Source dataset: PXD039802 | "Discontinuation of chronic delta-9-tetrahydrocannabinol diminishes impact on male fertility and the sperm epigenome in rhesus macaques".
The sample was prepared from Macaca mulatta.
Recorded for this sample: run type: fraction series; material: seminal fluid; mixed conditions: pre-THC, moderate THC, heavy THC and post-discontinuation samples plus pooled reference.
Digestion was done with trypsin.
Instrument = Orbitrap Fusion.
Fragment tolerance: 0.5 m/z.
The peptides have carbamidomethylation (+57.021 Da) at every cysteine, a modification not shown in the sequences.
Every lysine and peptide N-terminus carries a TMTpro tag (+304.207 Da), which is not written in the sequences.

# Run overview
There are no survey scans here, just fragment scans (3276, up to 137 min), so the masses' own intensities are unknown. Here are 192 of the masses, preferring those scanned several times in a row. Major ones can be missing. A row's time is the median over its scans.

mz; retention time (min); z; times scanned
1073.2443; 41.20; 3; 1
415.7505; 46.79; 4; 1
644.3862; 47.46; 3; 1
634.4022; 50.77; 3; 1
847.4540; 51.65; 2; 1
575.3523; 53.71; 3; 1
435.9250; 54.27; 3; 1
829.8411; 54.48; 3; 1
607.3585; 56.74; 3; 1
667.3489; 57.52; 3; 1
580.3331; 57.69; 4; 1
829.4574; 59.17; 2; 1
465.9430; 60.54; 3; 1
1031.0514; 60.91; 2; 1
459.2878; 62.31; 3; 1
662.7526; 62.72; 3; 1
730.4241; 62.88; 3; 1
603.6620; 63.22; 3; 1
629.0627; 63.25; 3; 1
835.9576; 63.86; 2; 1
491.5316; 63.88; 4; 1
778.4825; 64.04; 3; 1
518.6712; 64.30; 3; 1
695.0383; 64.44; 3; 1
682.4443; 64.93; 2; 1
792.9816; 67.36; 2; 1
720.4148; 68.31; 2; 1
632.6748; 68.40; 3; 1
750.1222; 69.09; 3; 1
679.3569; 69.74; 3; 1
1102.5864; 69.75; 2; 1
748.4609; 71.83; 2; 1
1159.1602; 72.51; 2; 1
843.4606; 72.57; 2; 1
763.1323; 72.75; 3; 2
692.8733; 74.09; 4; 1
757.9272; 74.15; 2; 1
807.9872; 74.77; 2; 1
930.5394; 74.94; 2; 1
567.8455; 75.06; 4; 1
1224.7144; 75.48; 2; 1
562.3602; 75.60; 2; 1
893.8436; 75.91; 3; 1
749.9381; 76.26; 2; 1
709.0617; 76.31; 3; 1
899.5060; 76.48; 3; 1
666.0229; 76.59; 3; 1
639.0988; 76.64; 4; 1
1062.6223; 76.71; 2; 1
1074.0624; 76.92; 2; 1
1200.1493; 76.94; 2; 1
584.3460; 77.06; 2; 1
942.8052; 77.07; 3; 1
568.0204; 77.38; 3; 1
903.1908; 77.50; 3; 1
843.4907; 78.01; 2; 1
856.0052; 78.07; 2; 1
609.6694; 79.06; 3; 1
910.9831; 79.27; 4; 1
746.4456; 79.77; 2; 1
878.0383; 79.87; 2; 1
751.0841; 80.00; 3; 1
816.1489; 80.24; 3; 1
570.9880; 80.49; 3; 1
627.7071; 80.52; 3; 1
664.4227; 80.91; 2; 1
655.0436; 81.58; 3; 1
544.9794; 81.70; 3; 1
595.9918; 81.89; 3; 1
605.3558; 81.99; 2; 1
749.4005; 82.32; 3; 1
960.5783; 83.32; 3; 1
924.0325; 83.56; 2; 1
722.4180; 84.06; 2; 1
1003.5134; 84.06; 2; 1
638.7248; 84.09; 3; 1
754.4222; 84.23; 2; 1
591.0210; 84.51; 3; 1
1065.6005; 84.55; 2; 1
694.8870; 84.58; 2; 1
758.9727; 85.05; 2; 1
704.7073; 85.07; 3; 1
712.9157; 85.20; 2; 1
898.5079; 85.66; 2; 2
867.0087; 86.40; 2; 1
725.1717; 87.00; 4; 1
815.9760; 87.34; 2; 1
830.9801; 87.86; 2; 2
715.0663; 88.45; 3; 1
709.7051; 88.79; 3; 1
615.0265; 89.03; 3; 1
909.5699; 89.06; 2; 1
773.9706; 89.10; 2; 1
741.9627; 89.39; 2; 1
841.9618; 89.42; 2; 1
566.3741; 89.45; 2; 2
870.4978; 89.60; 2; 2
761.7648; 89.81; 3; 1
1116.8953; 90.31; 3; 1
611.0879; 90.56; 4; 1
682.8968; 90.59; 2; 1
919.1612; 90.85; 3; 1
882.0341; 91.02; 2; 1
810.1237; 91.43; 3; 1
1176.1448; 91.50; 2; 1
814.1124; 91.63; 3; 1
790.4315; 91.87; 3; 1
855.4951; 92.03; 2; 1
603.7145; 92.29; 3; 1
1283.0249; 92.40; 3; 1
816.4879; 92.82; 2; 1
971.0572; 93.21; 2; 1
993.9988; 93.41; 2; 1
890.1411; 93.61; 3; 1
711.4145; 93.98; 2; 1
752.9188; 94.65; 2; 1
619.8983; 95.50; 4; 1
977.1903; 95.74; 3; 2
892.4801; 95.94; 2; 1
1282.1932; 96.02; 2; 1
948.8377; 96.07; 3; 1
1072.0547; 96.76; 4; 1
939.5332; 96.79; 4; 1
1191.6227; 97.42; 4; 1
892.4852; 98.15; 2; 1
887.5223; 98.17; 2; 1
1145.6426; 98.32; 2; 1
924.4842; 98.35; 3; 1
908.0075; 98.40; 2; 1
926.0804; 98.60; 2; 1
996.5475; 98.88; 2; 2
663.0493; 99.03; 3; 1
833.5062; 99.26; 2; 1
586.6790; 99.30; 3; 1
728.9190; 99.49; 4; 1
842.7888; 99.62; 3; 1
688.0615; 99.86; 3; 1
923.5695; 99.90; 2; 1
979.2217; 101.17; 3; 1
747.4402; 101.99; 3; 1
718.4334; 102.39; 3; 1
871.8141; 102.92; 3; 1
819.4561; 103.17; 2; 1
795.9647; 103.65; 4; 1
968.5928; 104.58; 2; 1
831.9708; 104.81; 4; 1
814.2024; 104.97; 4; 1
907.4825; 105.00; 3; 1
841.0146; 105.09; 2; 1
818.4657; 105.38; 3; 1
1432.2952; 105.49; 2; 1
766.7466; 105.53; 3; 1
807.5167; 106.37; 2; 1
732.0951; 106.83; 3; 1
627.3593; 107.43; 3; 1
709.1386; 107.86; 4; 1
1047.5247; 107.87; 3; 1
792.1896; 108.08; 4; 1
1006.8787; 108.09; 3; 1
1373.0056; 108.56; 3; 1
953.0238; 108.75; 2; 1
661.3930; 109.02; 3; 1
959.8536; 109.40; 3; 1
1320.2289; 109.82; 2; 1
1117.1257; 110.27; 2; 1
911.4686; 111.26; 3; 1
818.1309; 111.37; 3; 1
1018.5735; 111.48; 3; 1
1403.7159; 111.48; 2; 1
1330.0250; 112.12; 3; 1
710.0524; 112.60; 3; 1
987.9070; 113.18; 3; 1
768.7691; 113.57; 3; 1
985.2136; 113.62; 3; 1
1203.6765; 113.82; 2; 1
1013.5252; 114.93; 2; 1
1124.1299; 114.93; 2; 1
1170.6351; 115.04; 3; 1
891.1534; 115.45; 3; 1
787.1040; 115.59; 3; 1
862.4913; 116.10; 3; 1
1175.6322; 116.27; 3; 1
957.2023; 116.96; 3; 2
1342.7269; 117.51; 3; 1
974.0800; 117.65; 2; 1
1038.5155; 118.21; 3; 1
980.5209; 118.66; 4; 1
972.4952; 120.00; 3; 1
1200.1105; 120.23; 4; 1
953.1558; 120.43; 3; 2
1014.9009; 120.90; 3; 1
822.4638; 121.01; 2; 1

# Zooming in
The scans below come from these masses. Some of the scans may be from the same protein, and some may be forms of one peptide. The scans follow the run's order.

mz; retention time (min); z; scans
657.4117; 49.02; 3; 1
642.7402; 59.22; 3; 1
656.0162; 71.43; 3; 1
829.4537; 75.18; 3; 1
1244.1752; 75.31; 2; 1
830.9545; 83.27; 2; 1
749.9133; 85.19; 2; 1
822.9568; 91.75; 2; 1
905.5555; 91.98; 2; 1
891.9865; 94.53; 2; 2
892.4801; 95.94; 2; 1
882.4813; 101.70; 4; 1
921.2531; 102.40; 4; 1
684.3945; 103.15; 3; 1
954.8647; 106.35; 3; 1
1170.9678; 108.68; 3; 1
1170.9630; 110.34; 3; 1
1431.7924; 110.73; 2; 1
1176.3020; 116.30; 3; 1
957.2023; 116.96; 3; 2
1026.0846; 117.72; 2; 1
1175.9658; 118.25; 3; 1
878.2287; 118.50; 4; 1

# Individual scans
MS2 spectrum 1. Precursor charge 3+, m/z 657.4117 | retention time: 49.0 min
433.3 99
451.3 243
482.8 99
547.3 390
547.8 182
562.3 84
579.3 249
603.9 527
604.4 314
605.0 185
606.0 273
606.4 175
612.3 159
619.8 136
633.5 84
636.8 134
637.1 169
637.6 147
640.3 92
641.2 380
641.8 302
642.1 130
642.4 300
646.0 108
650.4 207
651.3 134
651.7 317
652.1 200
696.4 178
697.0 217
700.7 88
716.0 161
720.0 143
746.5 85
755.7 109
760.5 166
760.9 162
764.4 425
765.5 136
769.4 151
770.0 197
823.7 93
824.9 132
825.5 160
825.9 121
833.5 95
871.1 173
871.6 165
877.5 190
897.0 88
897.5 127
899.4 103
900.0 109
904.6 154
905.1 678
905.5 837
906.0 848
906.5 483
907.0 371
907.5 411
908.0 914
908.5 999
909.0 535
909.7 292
Top candidate: QVKEINAQK
Probability correct: 99%
Ions assigned: 433.3: b1 or y1-H2O, 451.3: y1, 547.3: b4^2, 579.3: y2, 603.9: b5^2, 650.4: y3, 696.4: b7^2, 720.0: y7^2, 760.5: b8^2 or y8-H2O^2, 764.4: y4, 765.5: y4+i, 769.4: y8^2, 877.5: y5

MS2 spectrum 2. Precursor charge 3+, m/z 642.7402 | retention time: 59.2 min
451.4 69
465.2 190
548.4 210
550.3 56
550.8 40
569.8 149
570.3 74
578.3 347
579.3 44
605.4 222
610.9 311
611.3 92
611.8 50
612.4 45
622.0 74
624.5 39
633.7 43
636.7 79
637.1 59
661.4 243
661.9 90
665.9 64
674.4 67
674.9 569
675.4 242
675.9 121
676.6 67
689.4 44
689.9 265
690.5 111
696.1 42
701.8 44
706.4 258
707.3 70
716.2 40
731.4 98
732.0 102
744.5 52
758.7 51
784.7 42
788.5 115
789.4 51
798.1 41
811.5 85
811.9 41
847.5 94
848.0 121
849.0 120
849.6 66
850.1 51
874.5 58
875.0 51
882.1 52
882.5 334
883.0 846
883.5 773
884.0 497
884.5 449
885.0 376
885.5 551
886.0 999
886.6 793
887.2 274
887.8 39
Top candidate: CIPIKTGPK
Probability correct: 99%
Ions assigned: 451.4: y1, 465.2: b1, 548.4: y2, 550.3: a2, 569.8: y5^2, 578.3: b2, 579.3: b2+i, 605.4: y3, 610.9: b5^2, 661.4: b6^2, 674.9: y7^2, 689.9: b7^2, 706.4: y4, 707.3: y4+i, 732.0: y8^2, 788.5: b4, 789.4: b4+i

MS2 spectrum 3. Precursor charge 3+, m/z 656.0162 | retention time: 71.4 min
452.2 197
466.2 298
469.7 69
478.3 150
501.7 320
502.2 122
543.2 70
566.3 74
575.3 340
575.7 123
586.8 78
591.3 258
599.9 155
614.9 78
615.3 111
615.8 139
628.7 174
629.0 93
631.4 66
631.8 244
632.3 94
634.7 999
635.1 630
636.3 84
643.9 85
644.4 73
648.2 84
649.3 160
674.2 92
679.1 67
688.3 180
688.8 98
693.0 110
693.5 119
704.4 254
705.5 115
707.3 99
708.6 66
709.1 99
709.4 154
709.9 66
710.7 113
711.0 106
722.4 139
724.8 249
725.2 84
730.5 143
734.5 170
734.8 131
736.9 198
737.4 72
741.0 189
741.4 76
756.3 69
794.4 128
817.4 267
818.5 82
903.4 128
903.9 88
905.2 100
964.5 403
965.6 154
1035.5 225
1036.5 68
Top candidate: QVM(+15.99)DHAFLLLSSER
Probability correct: 99%
Ions assigned: 466.2: b5^2, 478.3: y4, 501.7: b6^2, 566.3: b7-H2O^2, 575.3: b7^2, 586.8: y10^2, 591.3: y5, 631.8: b8^2, 644.4: y11^2, 688.3: b9^2, 704.4: y6, 705.5: y6+i, 794.4: b4, 817.4: y7, 818.5: y7+i, 903.4: a5, 964.5: y8, 965.6: y8+i, 1035.5: y9, 1036.5: y9+i

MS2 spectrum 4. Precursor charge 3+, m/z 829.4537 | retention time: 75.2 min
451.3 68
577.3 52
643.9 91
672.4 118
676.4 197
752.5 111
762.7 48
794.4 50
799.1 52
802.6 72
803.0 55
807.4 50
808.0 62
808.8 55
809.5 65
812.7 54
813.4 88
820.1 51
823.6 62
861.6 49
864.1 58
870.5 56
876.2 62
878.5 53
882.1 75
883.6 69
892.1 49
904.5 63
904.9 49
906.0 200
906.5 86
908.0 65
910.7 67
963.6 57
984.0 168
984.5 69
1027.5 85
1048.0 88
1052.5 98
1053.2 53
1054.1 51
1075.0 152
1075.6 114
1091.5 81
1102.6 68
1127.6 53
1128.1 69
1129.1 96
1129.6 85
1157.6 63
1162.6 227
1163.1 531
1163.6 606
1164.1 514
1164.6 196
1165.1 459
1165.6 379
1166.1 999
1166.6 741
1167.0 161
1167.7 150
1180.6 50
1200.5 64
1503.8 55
Top candidate: SQGVFCCGPSPLTAIRK
Probability correct: 90%
Ions assigned: 451.3: y1, 577.3: b3, 643.9: y9^2, 672.4: y10^2, 676.4: b4, 752.5: y11^2, 906.0: y13^2, 984.0: y15^2, 1048.0: y16^2, 1102.6: y7, 1200.5: b8, 1503.8: y11

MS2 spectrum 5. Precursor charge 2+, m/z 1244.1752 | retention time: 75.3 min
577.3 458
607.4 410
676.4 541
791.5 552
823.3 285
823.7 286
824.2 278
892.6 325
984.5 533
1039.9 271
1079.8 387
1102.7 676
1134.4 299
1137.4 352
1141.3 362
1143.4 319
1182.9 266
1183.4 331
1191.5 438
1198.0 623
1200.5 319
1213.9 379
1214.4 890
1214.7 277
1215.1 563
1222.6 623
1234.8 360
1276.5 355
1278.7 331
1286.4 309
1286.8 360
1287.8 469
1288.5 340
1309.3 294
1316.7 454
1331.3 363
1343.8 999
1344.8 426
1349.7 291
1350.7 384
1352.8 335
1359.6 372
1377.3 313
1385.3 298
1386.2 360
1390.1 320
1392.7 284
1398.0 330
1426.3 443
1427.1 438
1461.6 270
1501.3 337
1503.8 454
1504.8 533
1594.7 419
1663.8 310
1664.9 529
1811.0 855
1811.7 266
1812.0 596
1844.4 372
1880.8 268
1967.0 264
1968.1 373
Top candidate: SQGVFCCGPSPLTAIRK via the M+1 peak
Probability correct: 99%
Ions assigned: 577.3: b3, 607.4: y2, 676.4: b4, 791.5: y4, 823.3: b5 or y12-H2O^2, 892.6: y5, 1102.7: y7, 1143.4: b7, 1200.5: b8, 1234.8: parent-H2O^2, 1286.8: y9, 1343.8: y10, 1344.8: y10+i, 1503.8: y11, 1504.8: y11+i, 1594.7: b12, 1663.8: y12, 1811.0: y13, 1967.0: y15, 1968.1: y15+i

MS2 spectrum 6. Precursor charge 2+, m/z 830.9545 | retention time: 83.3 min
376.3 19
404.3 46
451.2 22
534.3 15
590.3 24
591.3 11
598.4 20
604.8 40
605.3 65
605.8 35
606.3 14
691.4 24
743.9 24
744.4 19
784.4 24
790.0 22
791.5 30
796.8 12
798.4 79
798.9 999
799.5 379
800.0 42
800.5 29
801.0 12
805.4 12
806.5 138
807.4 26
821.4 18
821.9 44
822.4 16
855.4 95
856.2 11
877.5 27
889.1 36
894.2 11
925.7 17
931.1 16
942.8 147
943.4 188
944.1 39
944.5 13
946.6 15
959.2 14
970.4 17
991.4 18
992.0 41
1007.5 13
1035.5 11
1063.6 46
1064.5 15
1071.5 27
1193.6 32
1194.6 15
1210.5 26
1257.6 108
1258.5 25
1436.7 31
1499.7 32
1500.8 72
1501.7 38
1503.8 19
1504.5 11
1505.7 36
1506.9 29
Top candidate: VWTDAWM(+15.99)K
Probability correct: 99%
Ions assigned: 404.3: b1, 451.2: y1, 590.3: b2, 591.3: b2+i, 598.4: y2, 691.4: b3, 784.4: y3, 806.5: b4, 807.4: b4+i, 821.9: parent-H2O^2, 855.4: y4, 877.5: b5, 1063.6: b6, 1064.5: b6+i, 1071.5: y6, 1193.6: b7-NH3, 1194.6: b7-NH3+i, 1210.5: b7, 1257.6: y7, 1258.5: y7+i

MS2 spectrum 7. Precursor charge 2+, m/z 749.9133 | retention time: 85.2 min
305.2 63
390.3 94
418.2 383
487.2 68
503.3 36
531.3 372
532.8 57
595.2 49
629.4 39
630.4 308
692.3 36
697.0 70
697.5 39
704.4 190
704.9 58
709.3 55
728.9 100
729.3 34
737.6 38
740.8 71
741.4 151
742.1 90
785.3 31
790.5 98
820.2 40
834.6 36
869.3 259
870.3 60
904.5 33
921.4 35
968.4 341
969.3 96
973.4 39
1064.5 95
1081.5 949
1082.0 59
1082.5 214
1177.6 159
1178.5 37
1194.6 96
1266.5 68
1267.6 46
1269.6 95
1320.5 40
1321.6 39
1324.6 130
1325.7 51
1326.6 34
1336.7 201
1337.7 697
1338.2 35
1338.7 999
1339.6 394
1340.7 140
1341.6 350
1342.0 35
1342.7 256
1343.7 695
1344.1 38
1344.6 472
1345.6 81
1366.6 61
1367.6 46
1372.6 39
Top candidate: LLVCNCIFR
Probability correct: 99%
Ions assigned: 305.2: y2-NH3, 390.3: a1, 418.2: b1, 503.3: a2, 531.3: b2, 595.2: y4, 630.4: b3, 692.3: y5-NH3, 709.3: y5, 740.8: parent-H2O^2, 790.5: b4, 869.3: y6, 870.3: y6+i, 904.5: b5, 968.4: y7, 969.3: y7+i, 1064.5: b6, 1081.5: y8, 1177.6: b7, 1178.5: b7+i, 1324.6: b8, 1325.7: b8+i

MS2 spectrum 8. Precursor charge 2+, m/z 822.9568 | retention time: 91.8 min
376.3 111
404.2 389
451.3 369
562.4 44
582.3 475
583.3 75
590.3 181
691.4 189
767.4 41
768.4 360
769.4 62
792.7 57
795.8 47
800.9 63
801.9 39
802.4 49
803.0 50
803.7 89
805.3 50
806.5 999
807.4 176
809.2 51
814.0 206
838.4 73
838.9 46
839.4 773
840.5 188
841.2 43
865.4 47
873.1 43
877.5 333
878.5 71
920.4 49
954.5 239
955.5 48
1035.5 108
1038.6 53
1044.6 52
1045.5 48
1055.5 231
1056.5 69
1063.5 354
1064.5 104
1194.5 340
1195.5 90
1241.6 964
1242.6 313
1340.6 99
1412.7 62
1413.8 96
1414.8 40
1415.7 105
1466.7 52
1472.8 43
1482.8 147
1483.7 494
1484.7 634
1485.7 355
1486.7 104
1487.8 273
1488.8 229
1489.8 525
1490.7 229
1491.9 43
Relative to scan 6, the neutral mass is about 16.00 Da lighter. The peaks in common include scan 6's b1, b2, b3, b4, b5, b6 and y1. Shifted by that mass: that scan's b7 to 1194.5, y2 to 582.3, y3 to 768.4, y4 to 839.4, y6 to 1055.5.
Top candidate: VWTDAWMK
Probability correct: 99%
Ions assigned: 376.3: a1, 404.2: b1, 451.3: y1, 562.4: a2, 582.3: y2, 583.3: y2+i, 590.3: b2, 691.4: b3, 768.4: y3, 769.4: y3+i, 806.5: b4, 807.4: b4+i, 814.0: parent-H2O^2, 839.4: y4, 840.5: y4+i, 877.5: b5, 878.5: b5+i, 954.5: y5, 955.5: y5+i, 1035.5: a6, 1038.6: y6-NH3, 1055.5: y6, 1056.5: y6+i, 1063.5: b6, 1064.5: b6+i, 1194.5: b7, 1195.5: b7+i, 1241.6: y7, 1242.6: y7+i

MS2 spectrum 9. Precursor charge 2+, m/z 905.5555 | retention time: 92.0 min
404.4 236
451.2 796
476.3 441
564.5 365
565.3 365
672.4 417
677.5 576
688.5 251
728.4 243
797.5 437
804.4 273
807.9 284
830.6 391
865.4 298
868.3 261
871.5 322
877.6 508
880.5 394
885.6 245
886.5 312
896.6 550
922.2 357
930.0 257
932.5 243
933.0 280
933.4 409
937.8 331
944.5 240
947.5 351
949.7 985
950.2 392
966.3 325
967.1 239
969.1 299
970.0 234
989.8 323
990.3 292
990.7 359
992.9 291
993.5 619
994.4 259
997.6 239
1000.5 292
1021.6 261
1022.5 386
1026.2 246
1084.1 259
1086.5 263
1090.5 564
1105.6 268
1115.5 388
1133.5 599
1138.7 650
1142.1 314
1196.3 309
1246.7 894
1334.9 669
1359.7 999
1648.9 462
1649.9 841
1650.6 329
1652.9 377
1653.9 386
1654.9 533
Top candidate: GNPVNFTVILK
Probability correct: 99%
Ions assigned: 451.2: y1, 476.3: b2, 564.5: y2, 672.4: b4, 677.5: y3, 877.6: y5, 896.6: parent-H2O^2, 933.4: b6, 1105.6: a8, 1133.5: b8, 1138.7: y7, 1246.7: b9, 1334.9: y9, 1359.7: b10

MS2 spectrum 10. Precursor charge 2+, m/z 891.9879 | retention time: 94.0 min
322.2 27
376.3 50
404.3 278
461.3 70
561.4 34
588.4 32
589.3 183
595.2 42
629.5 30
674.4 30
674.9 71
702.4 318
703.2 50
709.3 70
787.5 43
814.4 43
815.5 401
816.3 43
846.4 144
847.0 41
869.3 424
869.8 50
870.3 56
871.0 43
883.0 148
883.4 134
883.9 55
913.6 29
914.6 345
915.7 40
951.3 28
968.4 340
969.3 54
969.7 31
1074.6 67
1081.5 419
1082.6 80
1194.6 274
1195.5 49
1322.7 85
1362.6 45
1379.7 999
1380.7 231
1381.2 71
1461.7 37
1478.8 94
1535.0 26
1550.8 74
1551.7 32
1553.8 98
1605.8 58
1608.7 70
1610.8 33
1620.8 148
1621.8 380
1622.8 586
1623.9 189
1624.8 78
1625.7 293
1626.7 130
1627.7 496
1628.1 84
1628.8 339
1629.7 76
Compared with scan 7, this peptide measures about 284.15 Da heavier. Shared peaks include scan 7's y4, y5, y6, y7 and y8. Shifted by that mass: scan 7's b1 to 702.4 (b4 here), b2 to 815.5 (b5 here), b3 to 914.6 (b6 here), b4 to 1074.6 (b7 here), b7 to 1461.7 (b10 here).
Top candidate: VGQLLVCNCIFR
Probability correct: 99%
Ions assigned: 322.2: y2, 376.3: a1, 404.3: b1, 461.3: b2, 561.4: a3, 589.3: b3, 595.2: y4, 674.4: a4, 702.4: b4, 709.3: y5, 787.5: a5, 815.5: b5, 816.3: b5+i, 869.3: y6, 883.0: parent-H2O^2, 914.6: b6, 915.7: b6+i, 951.3: y7-NH3, 968.4: y7, 969.3: y7+i, 1074.6: b7, 1081.5: y8, 1082.6: y8+i, 1194.6: y9, 1195.5: y9+i, 1322.7: y10, 1362.6: y11-NH3, 1379.7: y11, 1380.7: y11+i, 1461.7: b10

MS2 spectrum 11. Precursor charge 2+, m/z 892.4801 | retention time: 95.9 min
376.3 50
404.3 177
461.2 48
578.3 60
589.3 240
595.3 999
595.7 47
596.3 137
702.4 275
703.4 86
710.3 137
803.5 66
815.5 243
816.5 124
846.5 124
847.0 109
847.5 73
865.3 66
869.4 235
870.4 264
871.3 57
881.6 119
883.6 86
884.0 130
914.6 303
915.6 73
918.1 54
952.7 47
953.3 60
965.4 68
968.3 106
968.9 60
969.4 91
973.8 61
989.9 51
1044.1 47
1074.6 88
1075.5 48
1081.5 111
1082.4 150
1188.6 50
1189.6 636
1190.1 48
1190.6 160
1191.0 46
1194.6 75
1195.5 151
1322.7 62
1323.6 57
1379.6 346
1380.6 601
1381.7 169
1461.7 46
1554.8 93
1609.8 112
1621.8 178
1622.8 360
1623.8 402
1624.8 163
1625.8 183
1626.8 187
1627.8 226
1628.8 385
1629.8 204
Relative to scan 10, this peptide measures about 0.98 Da heavier. Shared peaks include scan 10's b1, b2, b3, b4, b5, b6, b7 and y4.
Top candidate: VGQLLVCN(+0.98)CIFR
Probability correct: 95%
Ions assigned: 376.3: a1, 404.3: b1, 461.2: b2, 578.3: y4-NH3, 589.3: b3, 595.3: y4, 702.4: b4, 703.4: b4+i, 710.3: y5, 815.5: b5, 816.5: b5+i, 870.4: y6, 871.3: y6+i, 883.6: parent-H2O^2, 914.6: b6, 915.6: b6+i, 969.4: y7, 1074.6: b7, 1075.5: b7+i, 1082.4: y8, 1189.6: b8, 1195.5: y9, 1380.6: y11, 1381.7: y11+i, 1609.8: b11

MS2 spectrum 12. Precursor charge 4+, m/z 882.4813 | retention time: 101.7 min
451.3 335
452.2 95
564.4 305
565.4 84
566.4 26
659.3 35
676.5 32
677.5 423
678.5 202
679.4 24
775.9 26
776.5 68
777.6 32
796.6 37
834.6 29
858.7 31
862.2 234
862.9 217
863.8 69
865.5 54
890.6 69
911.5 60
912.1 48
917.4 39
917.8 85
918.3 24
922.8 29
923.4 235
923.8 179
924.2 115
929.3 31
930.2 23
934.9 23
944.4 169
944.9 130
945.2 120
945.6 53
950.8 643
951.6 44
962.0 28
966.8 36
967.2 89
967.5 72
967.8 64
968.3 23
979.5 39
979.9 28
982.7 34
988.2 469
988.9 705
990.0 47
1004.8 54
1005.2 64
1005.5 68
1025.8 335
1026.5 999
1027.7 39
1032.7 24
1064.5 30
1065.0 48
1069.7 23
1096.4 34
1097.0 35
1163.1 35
Top candidate: ENFLHM(+15.99)SVQSDDALLGNPVNFTVILK via the M+1 peak
Probability correct: 60%
Ions assigned: 451.3: y1, 452.2: y1+i, 564.4: y2, 565.4: y2+i, 677.5: y3, 678.5: y3+i, 776.5: y4, 777.6: y4+i, 862.2: b12^2, 944.4: y23^3

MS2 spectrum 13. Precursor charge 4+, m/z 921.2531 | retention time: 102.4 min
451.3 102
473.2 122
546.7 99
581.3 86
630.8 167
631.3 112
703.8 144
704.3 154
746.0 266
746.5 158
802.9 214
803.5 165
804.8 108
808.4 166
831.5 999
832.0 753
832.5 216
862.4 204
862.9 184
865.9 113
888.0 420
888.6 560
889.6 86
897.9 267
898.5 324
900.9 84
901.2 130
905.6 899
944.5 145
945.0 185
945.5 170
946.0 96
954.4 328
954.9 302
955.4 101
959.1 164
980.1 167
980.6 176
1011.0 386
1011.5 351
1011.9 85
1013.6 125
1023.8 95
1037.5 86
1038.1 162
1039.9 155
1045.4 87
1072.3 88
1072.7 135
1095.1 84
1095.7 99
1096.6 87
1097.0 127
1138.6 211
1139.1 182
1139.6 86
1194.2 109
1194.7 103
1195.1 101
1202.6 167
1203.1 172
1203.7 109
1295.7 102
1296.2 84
Top candidate: ENFLHM(+15.99)SVQSDDALLGNPVNFTVILKR
Probability correct: 99%
Ions assigned: 473.2: b5^2, 546.7: b6^2, 808.4: b4, 831.5: y12^2, 862.4: b12^2, 888.0: y13^2, 897.9: b13^2, 944.5: y14^2, 945.5: b5, 954.4: b14^2, 959.1: y23^3, 980.1: y15^2, 1011.0: b15^2, 1037.5: y16^2, 1095.1: y17^2, 1138.6: y18^2, 1194.7: b19^2, 1202.6: y19^2, 1295.7: y21^2

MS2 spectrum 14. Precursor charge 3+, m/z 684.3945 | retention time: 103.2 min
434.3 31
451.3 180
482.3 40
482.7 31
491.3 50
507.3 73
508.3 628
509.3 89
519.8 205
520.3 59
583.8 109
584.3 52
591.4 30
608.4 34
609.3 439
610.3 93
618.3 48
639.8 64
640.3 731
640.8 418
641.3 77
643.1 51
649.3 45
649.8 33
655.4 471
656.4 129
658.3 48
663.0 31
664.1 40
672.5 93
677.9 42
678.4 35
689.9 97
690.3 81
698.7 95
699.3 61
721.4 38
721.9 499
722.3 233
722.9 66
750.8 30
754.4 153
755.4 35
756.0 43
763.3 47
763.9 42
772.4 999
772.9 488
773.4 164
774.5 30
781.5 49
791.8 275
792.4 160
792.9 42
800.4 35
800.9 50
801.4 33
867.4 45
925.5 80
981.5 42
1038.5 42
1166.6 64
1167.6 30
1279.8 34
Top candidate: ISGSFELQLYTGK
Probability correct: 99%
Ions assigned: 451.3: y1, 491.3: y2-NH3, 507.3: y6^2, 508.3: y2, 509.3: y2+i, 519.8: b7^2, 583.8: b8^2, 591.4: y3-H2O, 609.3: y3, 610.3: y3+i, 640.3: b9^2, 649.3: b4, 721.9: b10^2, 754.4: y4-H2O, 772.4: y4, 772.9: b11^2, 791.8: b12-H2O^2, 800.9: b12^2, 925.5: b6, 1038.5: b7, 1166.6: b8, 1167.6: b8+i, 1279.8: b9

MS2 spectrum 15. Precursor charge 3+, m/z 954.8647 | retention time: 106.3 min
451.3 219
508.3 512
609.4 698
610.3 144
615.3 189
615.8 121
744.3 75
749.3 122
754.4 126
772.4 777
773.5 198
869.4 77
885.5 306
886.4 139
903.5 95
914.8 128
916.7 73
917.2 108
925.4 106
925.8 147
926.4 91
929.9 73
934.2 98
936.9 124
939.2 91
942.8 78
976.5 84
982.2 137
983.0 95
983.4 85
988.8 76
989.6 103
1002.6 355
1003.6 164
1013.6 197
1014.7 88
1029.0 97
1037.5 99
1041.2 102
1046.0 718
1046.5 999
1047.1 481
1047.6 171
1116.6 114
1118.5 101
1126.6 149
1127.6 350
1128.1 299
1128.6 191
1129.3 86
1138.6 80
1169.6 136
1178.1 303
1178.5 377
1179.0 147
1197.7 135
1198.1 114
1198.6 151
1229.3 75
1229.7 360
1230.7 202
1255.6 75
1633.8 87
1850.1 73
Relative to scan 14, this peptide measures about 811.41 Da heavier. Shared peaks include that scan's y1, y2, y3 and y4. Shifted by that mass, divided by the ion's charge: that scan's b7 to 1850.1 (b15 here), b7^2 to 925.8 (b15^2 here), b8^2 to 989.6 (b16^2 here), b10^2 to 1127.6 (b18^2 here), b11^2 to 1178.5 (b19^2 here).
Top candidate: TAALQNVNISGSFELQLYTGK
Probability correct: 99%
Ions assigned: 451.3: y1, 508.3: y2, 609.4: y3, 610.3: y3+i, 615.3: b9^2, 754.4: y4-H2O, 772.4: y4, 773.5: y4+i, 869.4: b14^2, 885.5: y5, 886.4: y5+i, 903.5: b6, 916.7: b15-H2O^2, 925.8: b15^2, 989.6: b16^2, 1002.6: b7, 1003.6: b7+i, 1013.6: y6, 1014.7: y6+i, 1029.0: y16-NH3^2 or y16-H2O^2, 1037.5: y16^2, 1046.5: b17^2, 1116.6: b8, 1118.5: b18-H2O^2, 1126.6: y7, 1127.6: b18^2, 1178.5: b19^2, 1197.7: b20-H2O^2, 1229.3: y20^2, 1229.7: b9, 1230.7: b9+i, 1255.6: y8, 1633.8: y12, 1850.1: b15

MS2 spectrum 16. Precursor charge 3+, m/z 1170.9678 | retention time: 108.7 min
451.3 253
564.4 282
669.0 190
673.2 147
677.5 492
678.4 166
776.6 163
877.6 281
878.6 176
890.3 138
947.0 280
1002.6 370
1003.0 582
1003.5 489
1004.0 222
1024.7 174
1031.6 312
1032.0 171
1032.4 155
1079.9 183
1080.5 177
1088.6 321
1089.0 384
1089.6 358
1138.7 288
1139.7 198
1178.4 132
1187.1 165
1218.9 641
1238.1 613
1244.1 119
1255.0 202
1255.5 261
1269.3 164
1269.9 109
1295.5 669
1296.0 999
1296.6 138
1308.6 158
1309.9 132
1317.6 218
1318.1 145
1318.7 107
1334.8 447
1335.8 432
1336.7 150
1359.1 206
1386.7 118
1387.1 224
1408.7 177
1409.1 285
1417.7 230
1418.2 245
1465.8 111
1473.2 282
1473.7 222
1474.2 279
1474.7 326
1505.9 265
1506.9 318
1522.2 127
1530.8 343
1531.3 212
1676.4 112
Top candidate: ENFLHMSVQ(+0.98)SDDALLGNPVNFTVILK
Probability correct: 45%
Competing matches: EN(+0.98)FLHMSVQSDDALLGNPVNFTVILK (prob. 35%)
Ions assigned (top candidate): 451.3: y1, 564.4: y2, 677.5: y3, 678.4: y3+i, 776.6: y4, 877.6: y5, 878.6: y5+i, 890.3: b13^2, 947.0: b14^2, 1003.5: b15^2, 1024.7: y6, 1032.0: b16^2, 1080.5: b17-NH3^2 or b17-H2O^2, 1089.0: b17^2, 1138.7: y7, 1139.7: y7+i, 1187.1: b19^2, 1244.1: b20^2, 1308.6: b21-H2O^2, 1317.6: b21^2, 1334.8: y9, 1335.8: y9+i, 1359.1: b22-H2O^2, 1408.7: y23^2 or b23-H2O^2, 1418.2: b23^2, 1473.2: y24-H2O^2, 1474.7: b24^2, 1505.9: y11, 1522.2: b25-NH3^2 or b25-H2O^2, 1530.8: b25^2

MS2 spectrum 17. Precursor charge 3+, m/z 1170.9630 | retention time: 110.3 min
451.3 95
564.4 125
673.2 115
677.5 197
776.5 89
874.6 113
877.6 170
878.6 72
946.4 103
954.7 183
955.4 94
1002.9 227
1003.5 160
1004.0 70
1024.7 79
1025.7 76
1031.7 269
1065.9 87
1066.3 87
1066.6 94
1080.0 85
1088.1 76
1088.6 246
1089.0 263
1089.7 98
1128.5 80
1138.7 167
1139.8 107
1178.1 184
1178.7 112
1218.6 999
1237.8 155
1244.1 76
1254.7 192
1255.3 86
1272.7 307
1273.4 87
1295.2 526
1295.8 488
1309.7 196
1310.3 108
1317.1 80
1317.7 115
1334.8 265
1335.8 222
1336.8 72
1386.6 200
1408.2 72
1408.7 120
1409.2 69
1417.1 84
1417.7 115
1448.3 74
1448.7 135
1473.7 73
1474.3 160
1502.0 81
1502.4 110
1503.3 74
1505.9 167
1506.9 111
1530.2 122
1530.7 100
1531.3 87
Compared with scan 9, the neutral mass is about 1700.77 Da heavier. The peaks in common include that scan's y1, y2, y3, y5, y7 and y9.
Top candidate: EN(+0.98)FLHMSVQSDDALLGNPVNFTVILK
Probability correct: 50%
Competing matches: ENFLHMSVQSDDALLGN(+0.98)PVNFTVILK (prob. 25%); ENFLHMSVQ(+0.98)SDDALLGNPVNFTVILK (prob. 5%)
Ions assigned (top candidate): 451.3: y1, 564.4: y2, 677.5: y3, 776.5: y4, 877.6: y5, 878.6: y5+i, 946.4: b5, 1003.5: b15^2, 1024.7: y6, 1080.0: b17-H2O^2, 1089.0: b17^2, 1128.5: b18-H2O^2, 1138.7: y7, 1139.8: y7+i, 1178.1: b19-H2O^2, 1237.8: y8, 1244.1: b20^2, 1317.7: b21^2, 1334.8: y9, 1335.8: y9+i, 1408.2: y23^2, 1417.7: b23^2, 1448.7: y10, 1474.3: b24^2, 1505.9: y11, 1506.9: y11+i

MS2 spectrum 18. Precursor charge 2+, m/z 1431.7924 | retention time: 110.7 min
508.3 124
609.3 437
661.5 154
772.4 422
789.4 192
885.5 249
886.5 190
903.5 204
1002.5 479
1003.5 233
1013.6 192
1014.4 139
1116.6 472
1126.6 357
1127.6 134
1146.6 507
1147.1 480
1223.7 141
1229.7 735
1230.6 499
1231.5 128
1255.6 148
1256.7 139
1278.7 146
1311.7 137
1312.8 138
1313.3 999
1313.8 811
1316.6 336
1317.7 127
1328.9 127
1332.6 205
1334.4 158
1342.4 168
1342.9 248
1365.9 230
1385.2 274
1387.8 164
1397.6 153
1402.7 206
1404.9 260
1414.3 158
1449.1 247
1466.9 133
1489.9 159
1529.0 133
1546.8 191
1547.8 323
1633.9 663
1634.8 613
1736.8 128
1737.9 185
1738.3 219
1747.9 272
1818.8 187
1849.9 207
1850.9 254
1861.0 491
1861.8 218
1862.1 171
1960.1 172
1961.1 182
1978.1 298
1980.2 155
The same neutral mass as scan 15, in a different charge state, but 4 min later. The peaks in common include that scan's b15, y2, y3, y4, y6, y7, y8 and y12.
Top candidate: TAALQNVNISGSFELQLYTGK
Probability correct: 99%
Ions assigned: 508.3: y2, 609.3: y3, 661.5: b4, 772.4: y4, 789.4: b5, 885.5: y5 or b6-H2O, 903.5: b6, 1002.5: b7, 1003.5: b7+i, 1013.6: y6, 1014.4: y6+i, 1116.6: b8, 1126.6: y7, 1127.6: y7+i, 1229.7: b9, 1230.6: b9+i, 1255.6: y8, 1256.7: y8+i, 1316.6: b10, 1317.7: b10+i, 1402.7: y9, 1489.9: y10, 1546.8: y11, 1633.9: y12, 1634.8: y12+i, 1736.8: b14, 1849.9: b15, 1850.9: b15+i, 1861.0: y14, 1960.1: y15, 1961.1: y15+i, 1978.1: b16

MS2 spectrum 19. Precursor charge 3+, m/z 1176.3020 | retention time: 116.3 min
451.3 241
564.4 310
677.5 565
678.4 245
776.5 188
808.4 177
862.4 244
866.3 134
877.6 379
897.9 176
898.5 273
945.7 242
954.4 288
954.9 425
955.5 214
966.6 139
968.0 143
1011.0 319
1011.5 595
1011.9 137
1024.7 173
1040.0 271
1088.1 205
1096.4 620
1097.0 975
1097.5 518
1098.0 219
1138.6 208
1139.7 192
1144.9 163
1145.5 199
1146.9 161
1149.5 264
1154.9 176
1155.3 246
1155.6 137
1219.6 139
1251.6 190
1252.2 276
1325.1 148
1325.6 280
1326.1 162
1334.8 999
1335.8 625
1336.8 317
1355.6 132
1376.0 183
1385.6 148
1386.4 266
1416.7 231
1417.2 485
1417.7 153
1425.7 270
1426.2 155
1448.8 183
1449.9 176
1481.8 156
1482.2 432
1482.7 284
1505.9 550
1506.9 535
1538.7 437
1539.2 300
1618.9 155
Top candidate: ENFLHM(+15.99)SVQ(+0.98)SDDALLGNPVNFTVILK
Probability correct: 40%
Competing matches: ENFLHM(+15.99)SVQSDDALLGNPVNFTVILK via the M+1 peak (prob. 30%)
Ions assigned (top candidate): 451.3: y1, 564.4: y2, 677.5: y3, 678.4: y3+i, 776.5: y4, 808.4: b4, 877.6: y5, 898.5: b13^2, 954.9: b14^2, 1011.5: b15^2, 1024.7: y6, 1040.0: b16^2, 1088.1: b17-H2O^2, 1097.0: b17^2, 1138.6: y7, 1145.5: b18^2, 1252.2: b20^2, 1325.6: b21^2, 1334.8: y9, 1335.8: y9+i, 1416.7: y23^2 or b23-H2O^2, 1425.7: b23^2, 1448.8: y10, 1449.9: y10+i, 1482.2: b24^2, 1505.9: y11, 1506.9: y11+i, 1538.7: b25^2, 1618.9: y12

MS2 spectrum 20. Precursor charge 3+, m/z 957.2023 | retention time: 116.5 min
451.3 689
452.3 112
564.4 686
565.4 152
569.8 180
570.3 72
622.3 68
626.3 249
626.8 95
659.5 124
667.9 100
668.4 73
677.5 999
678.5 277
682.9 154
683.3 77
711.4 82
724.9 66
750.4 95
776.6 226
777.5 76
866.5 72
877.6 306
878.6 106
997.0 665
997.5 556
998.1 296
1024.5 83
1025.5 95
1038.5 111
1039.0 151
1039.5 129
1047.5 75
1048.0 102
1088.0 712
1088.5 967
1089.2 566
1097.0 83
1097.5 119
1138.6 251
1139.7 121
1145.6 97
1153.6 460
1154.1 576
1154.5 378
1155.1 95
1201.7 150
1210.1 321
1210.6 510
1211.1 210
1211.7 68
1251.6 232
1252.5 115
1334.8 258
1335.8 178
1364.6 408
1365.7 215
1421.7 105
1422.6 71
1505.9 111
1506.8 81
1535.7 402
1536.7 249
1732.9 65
Relative to scan 9, the neutral mass is about 1059.49 Da heavier. The peaks in common include that scan's y1, y2, y3, y5 and y9. Shifted by that mass: that scan's b2 to 1535.7 (b12 here).
Top candidate: MSVQSDDALLGNPVNFTVILK
Probability correct: 99%
Ions assigned: 451.3: y1, 452.3: y1+i, 564.4: y2, 565.4: y2+i, 569.8: b8^2 or y7^2, 622.3: b3, 626.3: b9^2, 659.5: y3-H2O, 667.9: y9^2, 677.5: y3, 678.5: y3+i, 682.9: b10^2, 711.4: b11^2, 724.9: y10^2, 750.4: b4, 776.6: y4, 777.5: y4+i, 877.6: y5, 878.6: y5+i, 997.0: b16^2, 1024.5: y6, 1038.5: b17-H2O^2, 1039.5: a7, 1048.0: b17^2, 1088.0: b18-H2O^2, 1097.5: b18^2, 1138.6: y7 or b8, 1154.1: b19^2, 1210.6: b20^2, 1251.6: b9, 1252.5: b9+i, 1334.8: y9, 1335.8: y9+i, 1364.6: b10, 1365.7: b10+i, 1421.7: b11, 1422.6: b11+i, 1505.9: y11, 1506.8: y11+i, 1535.7: b12, 1536.7: b12+i

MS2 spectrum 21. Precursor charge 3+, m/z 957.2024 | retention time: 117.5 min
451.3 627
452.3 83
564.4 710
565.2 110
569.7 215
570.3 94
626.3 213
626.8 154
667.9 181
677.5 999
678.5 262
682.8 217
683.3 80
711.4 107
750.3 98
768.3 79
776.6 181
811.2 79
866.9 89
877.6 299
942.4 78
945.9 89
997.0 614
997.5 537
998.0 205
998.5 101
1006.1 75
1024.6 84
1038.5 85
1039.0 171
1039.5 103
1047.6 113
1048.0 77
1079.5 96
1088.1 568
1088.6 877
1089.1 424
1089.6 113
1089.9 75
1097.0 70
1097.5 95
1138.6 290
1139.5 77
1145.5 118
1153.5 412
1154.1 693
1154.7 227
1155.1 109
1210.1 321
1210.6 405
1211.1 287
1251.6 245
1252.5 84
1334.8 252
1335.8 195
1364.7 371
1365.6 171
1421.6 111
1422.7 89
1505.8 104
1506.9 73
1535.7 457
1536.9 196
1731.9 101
Same precursor as scan 20. The peaks in common include that scan's y2, y3, y4, y5, y6, y9, y9^2 and y11.
Top candidate: MSVQSDDALLGNPVNFTVILK
Probability correct: 99%
Ions assigned: 451.3: y1, 452.3: y1+i, 564.4: y2, 569.7: b8^2 or y7^2, 626.3: b9^2, 667.9: y9^2, 677.5: y3, 678.5: y3+i, 682.8: b10^2, 711.4: b11^2, 750.3: b4, 768.3: b12^2, 776.6: y4, 866.9: b14^2 or y13^2, 877.6: y5, 997.0: b16^2, 1024.6: y6, 1038.5: b17-H2O^2, 1039.5: a7, 1047.6: b17^2, 1088.1: b18-H2O^2, 1097.5: b18^2, 1138.6: y7 or b8, 1154.1: b19^2, 1210.6: b20^2, 1251.6: b9, 1252.5: b9+i, 1334.8: y9, 1335.8: y9+i, 1364.7: b10, 1365.6: b10+i, 1421.6: b11, 1422.7: b11+i, 1505.8: y11, 1506.9: y11+i, 1535.7: b12, 1536.9: b12+i, 1731.9: b14

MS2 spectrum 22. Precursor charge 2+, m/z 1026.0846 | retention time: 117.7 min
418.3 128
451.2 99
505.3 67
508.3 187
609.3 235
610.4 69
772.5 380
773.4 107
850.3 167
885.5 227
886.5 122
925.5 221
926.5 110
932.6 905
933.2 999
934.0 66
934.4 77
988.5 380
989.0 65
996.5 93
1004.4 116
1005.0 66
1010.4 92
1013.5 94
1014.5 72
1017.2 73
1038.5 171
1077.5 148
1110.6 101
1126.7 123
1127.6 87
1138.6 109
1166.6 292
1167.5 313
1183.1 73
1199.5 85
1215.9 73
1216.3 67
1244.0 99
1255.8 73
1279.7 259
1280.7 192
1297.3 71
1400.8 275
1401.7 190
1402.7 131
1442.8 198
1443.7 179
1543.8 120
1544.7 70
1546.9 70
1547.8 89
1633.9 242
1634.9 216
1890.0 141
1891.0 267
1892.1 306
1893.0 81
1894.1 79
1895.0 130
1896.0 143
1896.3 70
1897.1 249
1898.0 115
Same neutral mass as scan 14, at another charge, but 15 min later. Recurring here: scan 14's b6, b7, b8, b9, y1, y2, y3 and y4.
Top candidate: ISGSFELQLYTGK
Probability correct: 99%
Ions assigned: 418.3: b1, 451.2: y1, 505.3: b2, 508.3: y2, 609.3: y3, 610.4: y3+i, 772.5: y4, 773.4: y4+i, 885.5: y5, 886.5: y5+i, 925.5: b6, 926.5: b6+i, 996.5: y6-NH3, 1013.5: y6, 1014.5: y6+i, 1017.2: parent-H2O^2, 1038.5: b7, 1126.7: y7, 1127.6: y7+i, 1166.6: b8, 1255.8: y8, 1279.7: b9, 1280.7: b9+i, 1442.8: b10, 1443.7: b10+i, 1543.8: b11, 1544.7: b11+i, 1546.9: y11, 1633.9: y12, 1634.9: y12+i

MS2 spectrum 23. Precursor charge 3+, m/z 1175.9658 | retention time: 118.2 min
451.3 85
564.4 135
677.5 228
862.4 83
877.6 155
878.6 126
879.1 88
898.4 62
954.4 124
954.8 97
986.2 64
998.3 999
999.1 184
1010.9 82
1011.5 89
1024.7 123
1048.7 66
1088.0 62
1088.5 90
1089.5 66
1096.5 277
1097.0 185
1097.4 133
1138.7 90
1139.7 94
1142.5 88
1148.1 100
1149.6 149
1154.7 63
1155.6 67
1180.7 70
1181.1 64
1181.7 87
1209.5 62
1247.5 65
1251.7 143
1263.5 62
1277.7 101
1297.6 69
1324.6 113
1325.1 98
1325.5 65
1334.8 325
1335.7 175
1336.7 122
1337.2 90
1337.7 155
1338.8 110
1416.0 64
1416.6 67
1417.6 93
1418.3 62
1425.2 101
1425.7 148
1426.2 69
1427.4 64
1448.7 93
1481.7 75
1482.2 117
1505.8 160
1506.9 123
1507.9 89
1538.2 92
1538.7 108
Compared with scan 13, the neutral mass is about 156.11 Da lighter. Recurring here: that scan's b12^2, b13^2, b14^2 and b15^2.
Top candidate: ENFLHM(+15.99)SVQSDDALLGNPVNFTVILK
Probability correct: 99%
Ions assigned: 451.3: y1, 564.4: y2, 677.5: y3, 862.4: b12^2, 877.6: y5, 898.4: b13^2, 954.4: b14^2, 1011.5: b15^2, 1024.7: y6, 1096.5: b17^2, 1138.7: y7, 1251.7: b20^2, 1325.1: b21^2, 1334.8: y9, 1335.7: y9+i, 1425.2: b23^2, 1482.2: b24^2, 1505.8: y11, 1506.9: y11+i, 1538.2: b25^2

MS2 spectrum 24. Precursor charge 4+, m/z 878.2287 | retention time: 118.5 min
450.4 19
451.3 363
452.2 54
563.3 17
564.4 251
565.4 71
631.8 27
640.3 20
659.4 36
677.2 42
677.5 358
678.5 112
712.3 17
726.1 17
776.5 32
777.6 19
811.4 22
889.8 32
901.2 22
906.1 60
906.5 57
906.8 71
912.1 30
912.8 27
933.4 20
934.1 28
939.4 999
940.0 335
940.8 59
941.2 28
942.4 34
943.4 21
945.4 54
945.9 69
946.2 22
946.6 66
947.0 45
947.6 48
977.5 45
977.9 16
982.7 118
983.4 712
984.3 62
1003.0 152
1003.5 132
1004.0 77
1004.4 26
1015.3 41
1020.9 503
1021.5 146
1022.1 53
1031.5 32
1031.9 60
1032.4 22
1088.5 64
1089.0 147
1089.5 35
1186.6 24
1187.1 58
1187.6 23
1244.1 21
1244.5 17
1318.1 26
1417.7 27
Against scan 23, the neutral mass is about 15.99 Da lighter. The peaks in common include scan 23's y1, y2 and y3. Shifted by that mass, divided by the ion's charge: that scan's b14^2 to 946.6, b15^2 to 1003.0.
Top candidate: ENFLHMSVQSDDALLGNPVNFTVILK
Probability correct: 99%
Ions assigned: 451.3: y1, 452.2: y1+i, 564.4: y2, 565.4: y2+i, 677.5: y3, 678.5: y3+i, 776.5: y4, 777.6: y4+i, 939.4: y23^3, 945.4: b5, 946.6: b14^2, 1003.0: b15^2, 1031.5: b16^2, 1186.6: b19^2

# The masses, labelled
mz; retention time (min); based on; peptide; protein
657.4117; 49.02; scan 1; QVKEINAQK; TGM4
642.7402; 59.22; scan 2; CIPIKTGPK; TGM4
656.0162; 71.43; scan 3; QVM(+15.99)DHAFLLLSSER; TGM4
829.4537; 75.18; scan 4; SQGVFCCGPSPLTAIRK; TGM4
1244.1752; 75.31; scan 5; SQGVFCCGPSPLTAIRK via the M+1 peak; TGM4
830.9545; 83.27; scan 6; VWTDAWM(+15.99)K; TGM4
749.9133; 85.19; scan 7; LLVCNCIFR; TGM4
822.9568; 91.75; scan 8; VWTDAWMK; TGM4
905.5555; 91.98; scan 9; GNPVNFTVILK; TGM4
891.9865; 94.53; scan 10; VGQLLVCNCIFR; TGM4
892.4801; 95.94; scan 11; VGQLLVCN(+0.98)CIFR; TGM4
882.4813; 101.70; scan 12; ENFLHM(+15.99)SVQSDDALLGNPVNFTVILK via the M+1 peak (uncertain); TGM4, if the peptide is right
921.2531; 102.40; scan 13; ENFLHM(+15.99)SVQSDDALLGNPVNFTVILKR; TGM4
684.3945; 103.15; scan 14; ISGSFELQLYTGK; TGM4
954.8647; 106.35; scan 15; TAALQNVNISGSFELQLYTGK; TGM4
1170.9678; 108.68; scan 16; ENFLHMSVQ(+0.98)SDDALLGNPVNFTVILK (only a guess); TGM4, if the peptide is right
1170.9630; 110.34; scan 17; EN(+0.98)FLHMSVQSDDALLGNPVNFTVILK (site uncertain); TGM4
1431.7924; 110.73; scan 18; TAALQNVNISGSFELQLYTGK; TGM4
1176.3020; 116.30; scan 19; ENFLHM(+15.99)SVQ(+0.98)SDDALLGNPVNFTVILK (only a guess); TGM4, if the peptide is right
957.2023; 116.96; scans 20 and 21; MSVQSDDALLGNPVNFTVILK; TGM4
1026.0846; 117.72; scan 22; ISGSFELQLYTGK; TGM4
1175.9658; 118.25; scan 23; ENFLHM(+15.99)SVQSDDALLGNPVNFTVILK; TGM4
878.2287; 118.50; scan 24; ENFLHMSVQSDDALLGNPVNFTVILK; TGM4

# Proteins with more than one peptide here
- Scans 1, 2, 3, 4, 5, 6, 7, 8, 9, 10, 11, 13, 14, 15, 17, 18, 20, 21, 22, 23 and 24: 13 peptides of Protein-glutamine gamma-glutamyltransferase 4 (TGM4, A0A5F8AHV0). These scans cover residues 328-335, 357-373, 449-462, 470-496, 498-518, 599-610, 652-660 and 670-678 of its 684 residues. Scans 12, 16 and 19 may belong here too.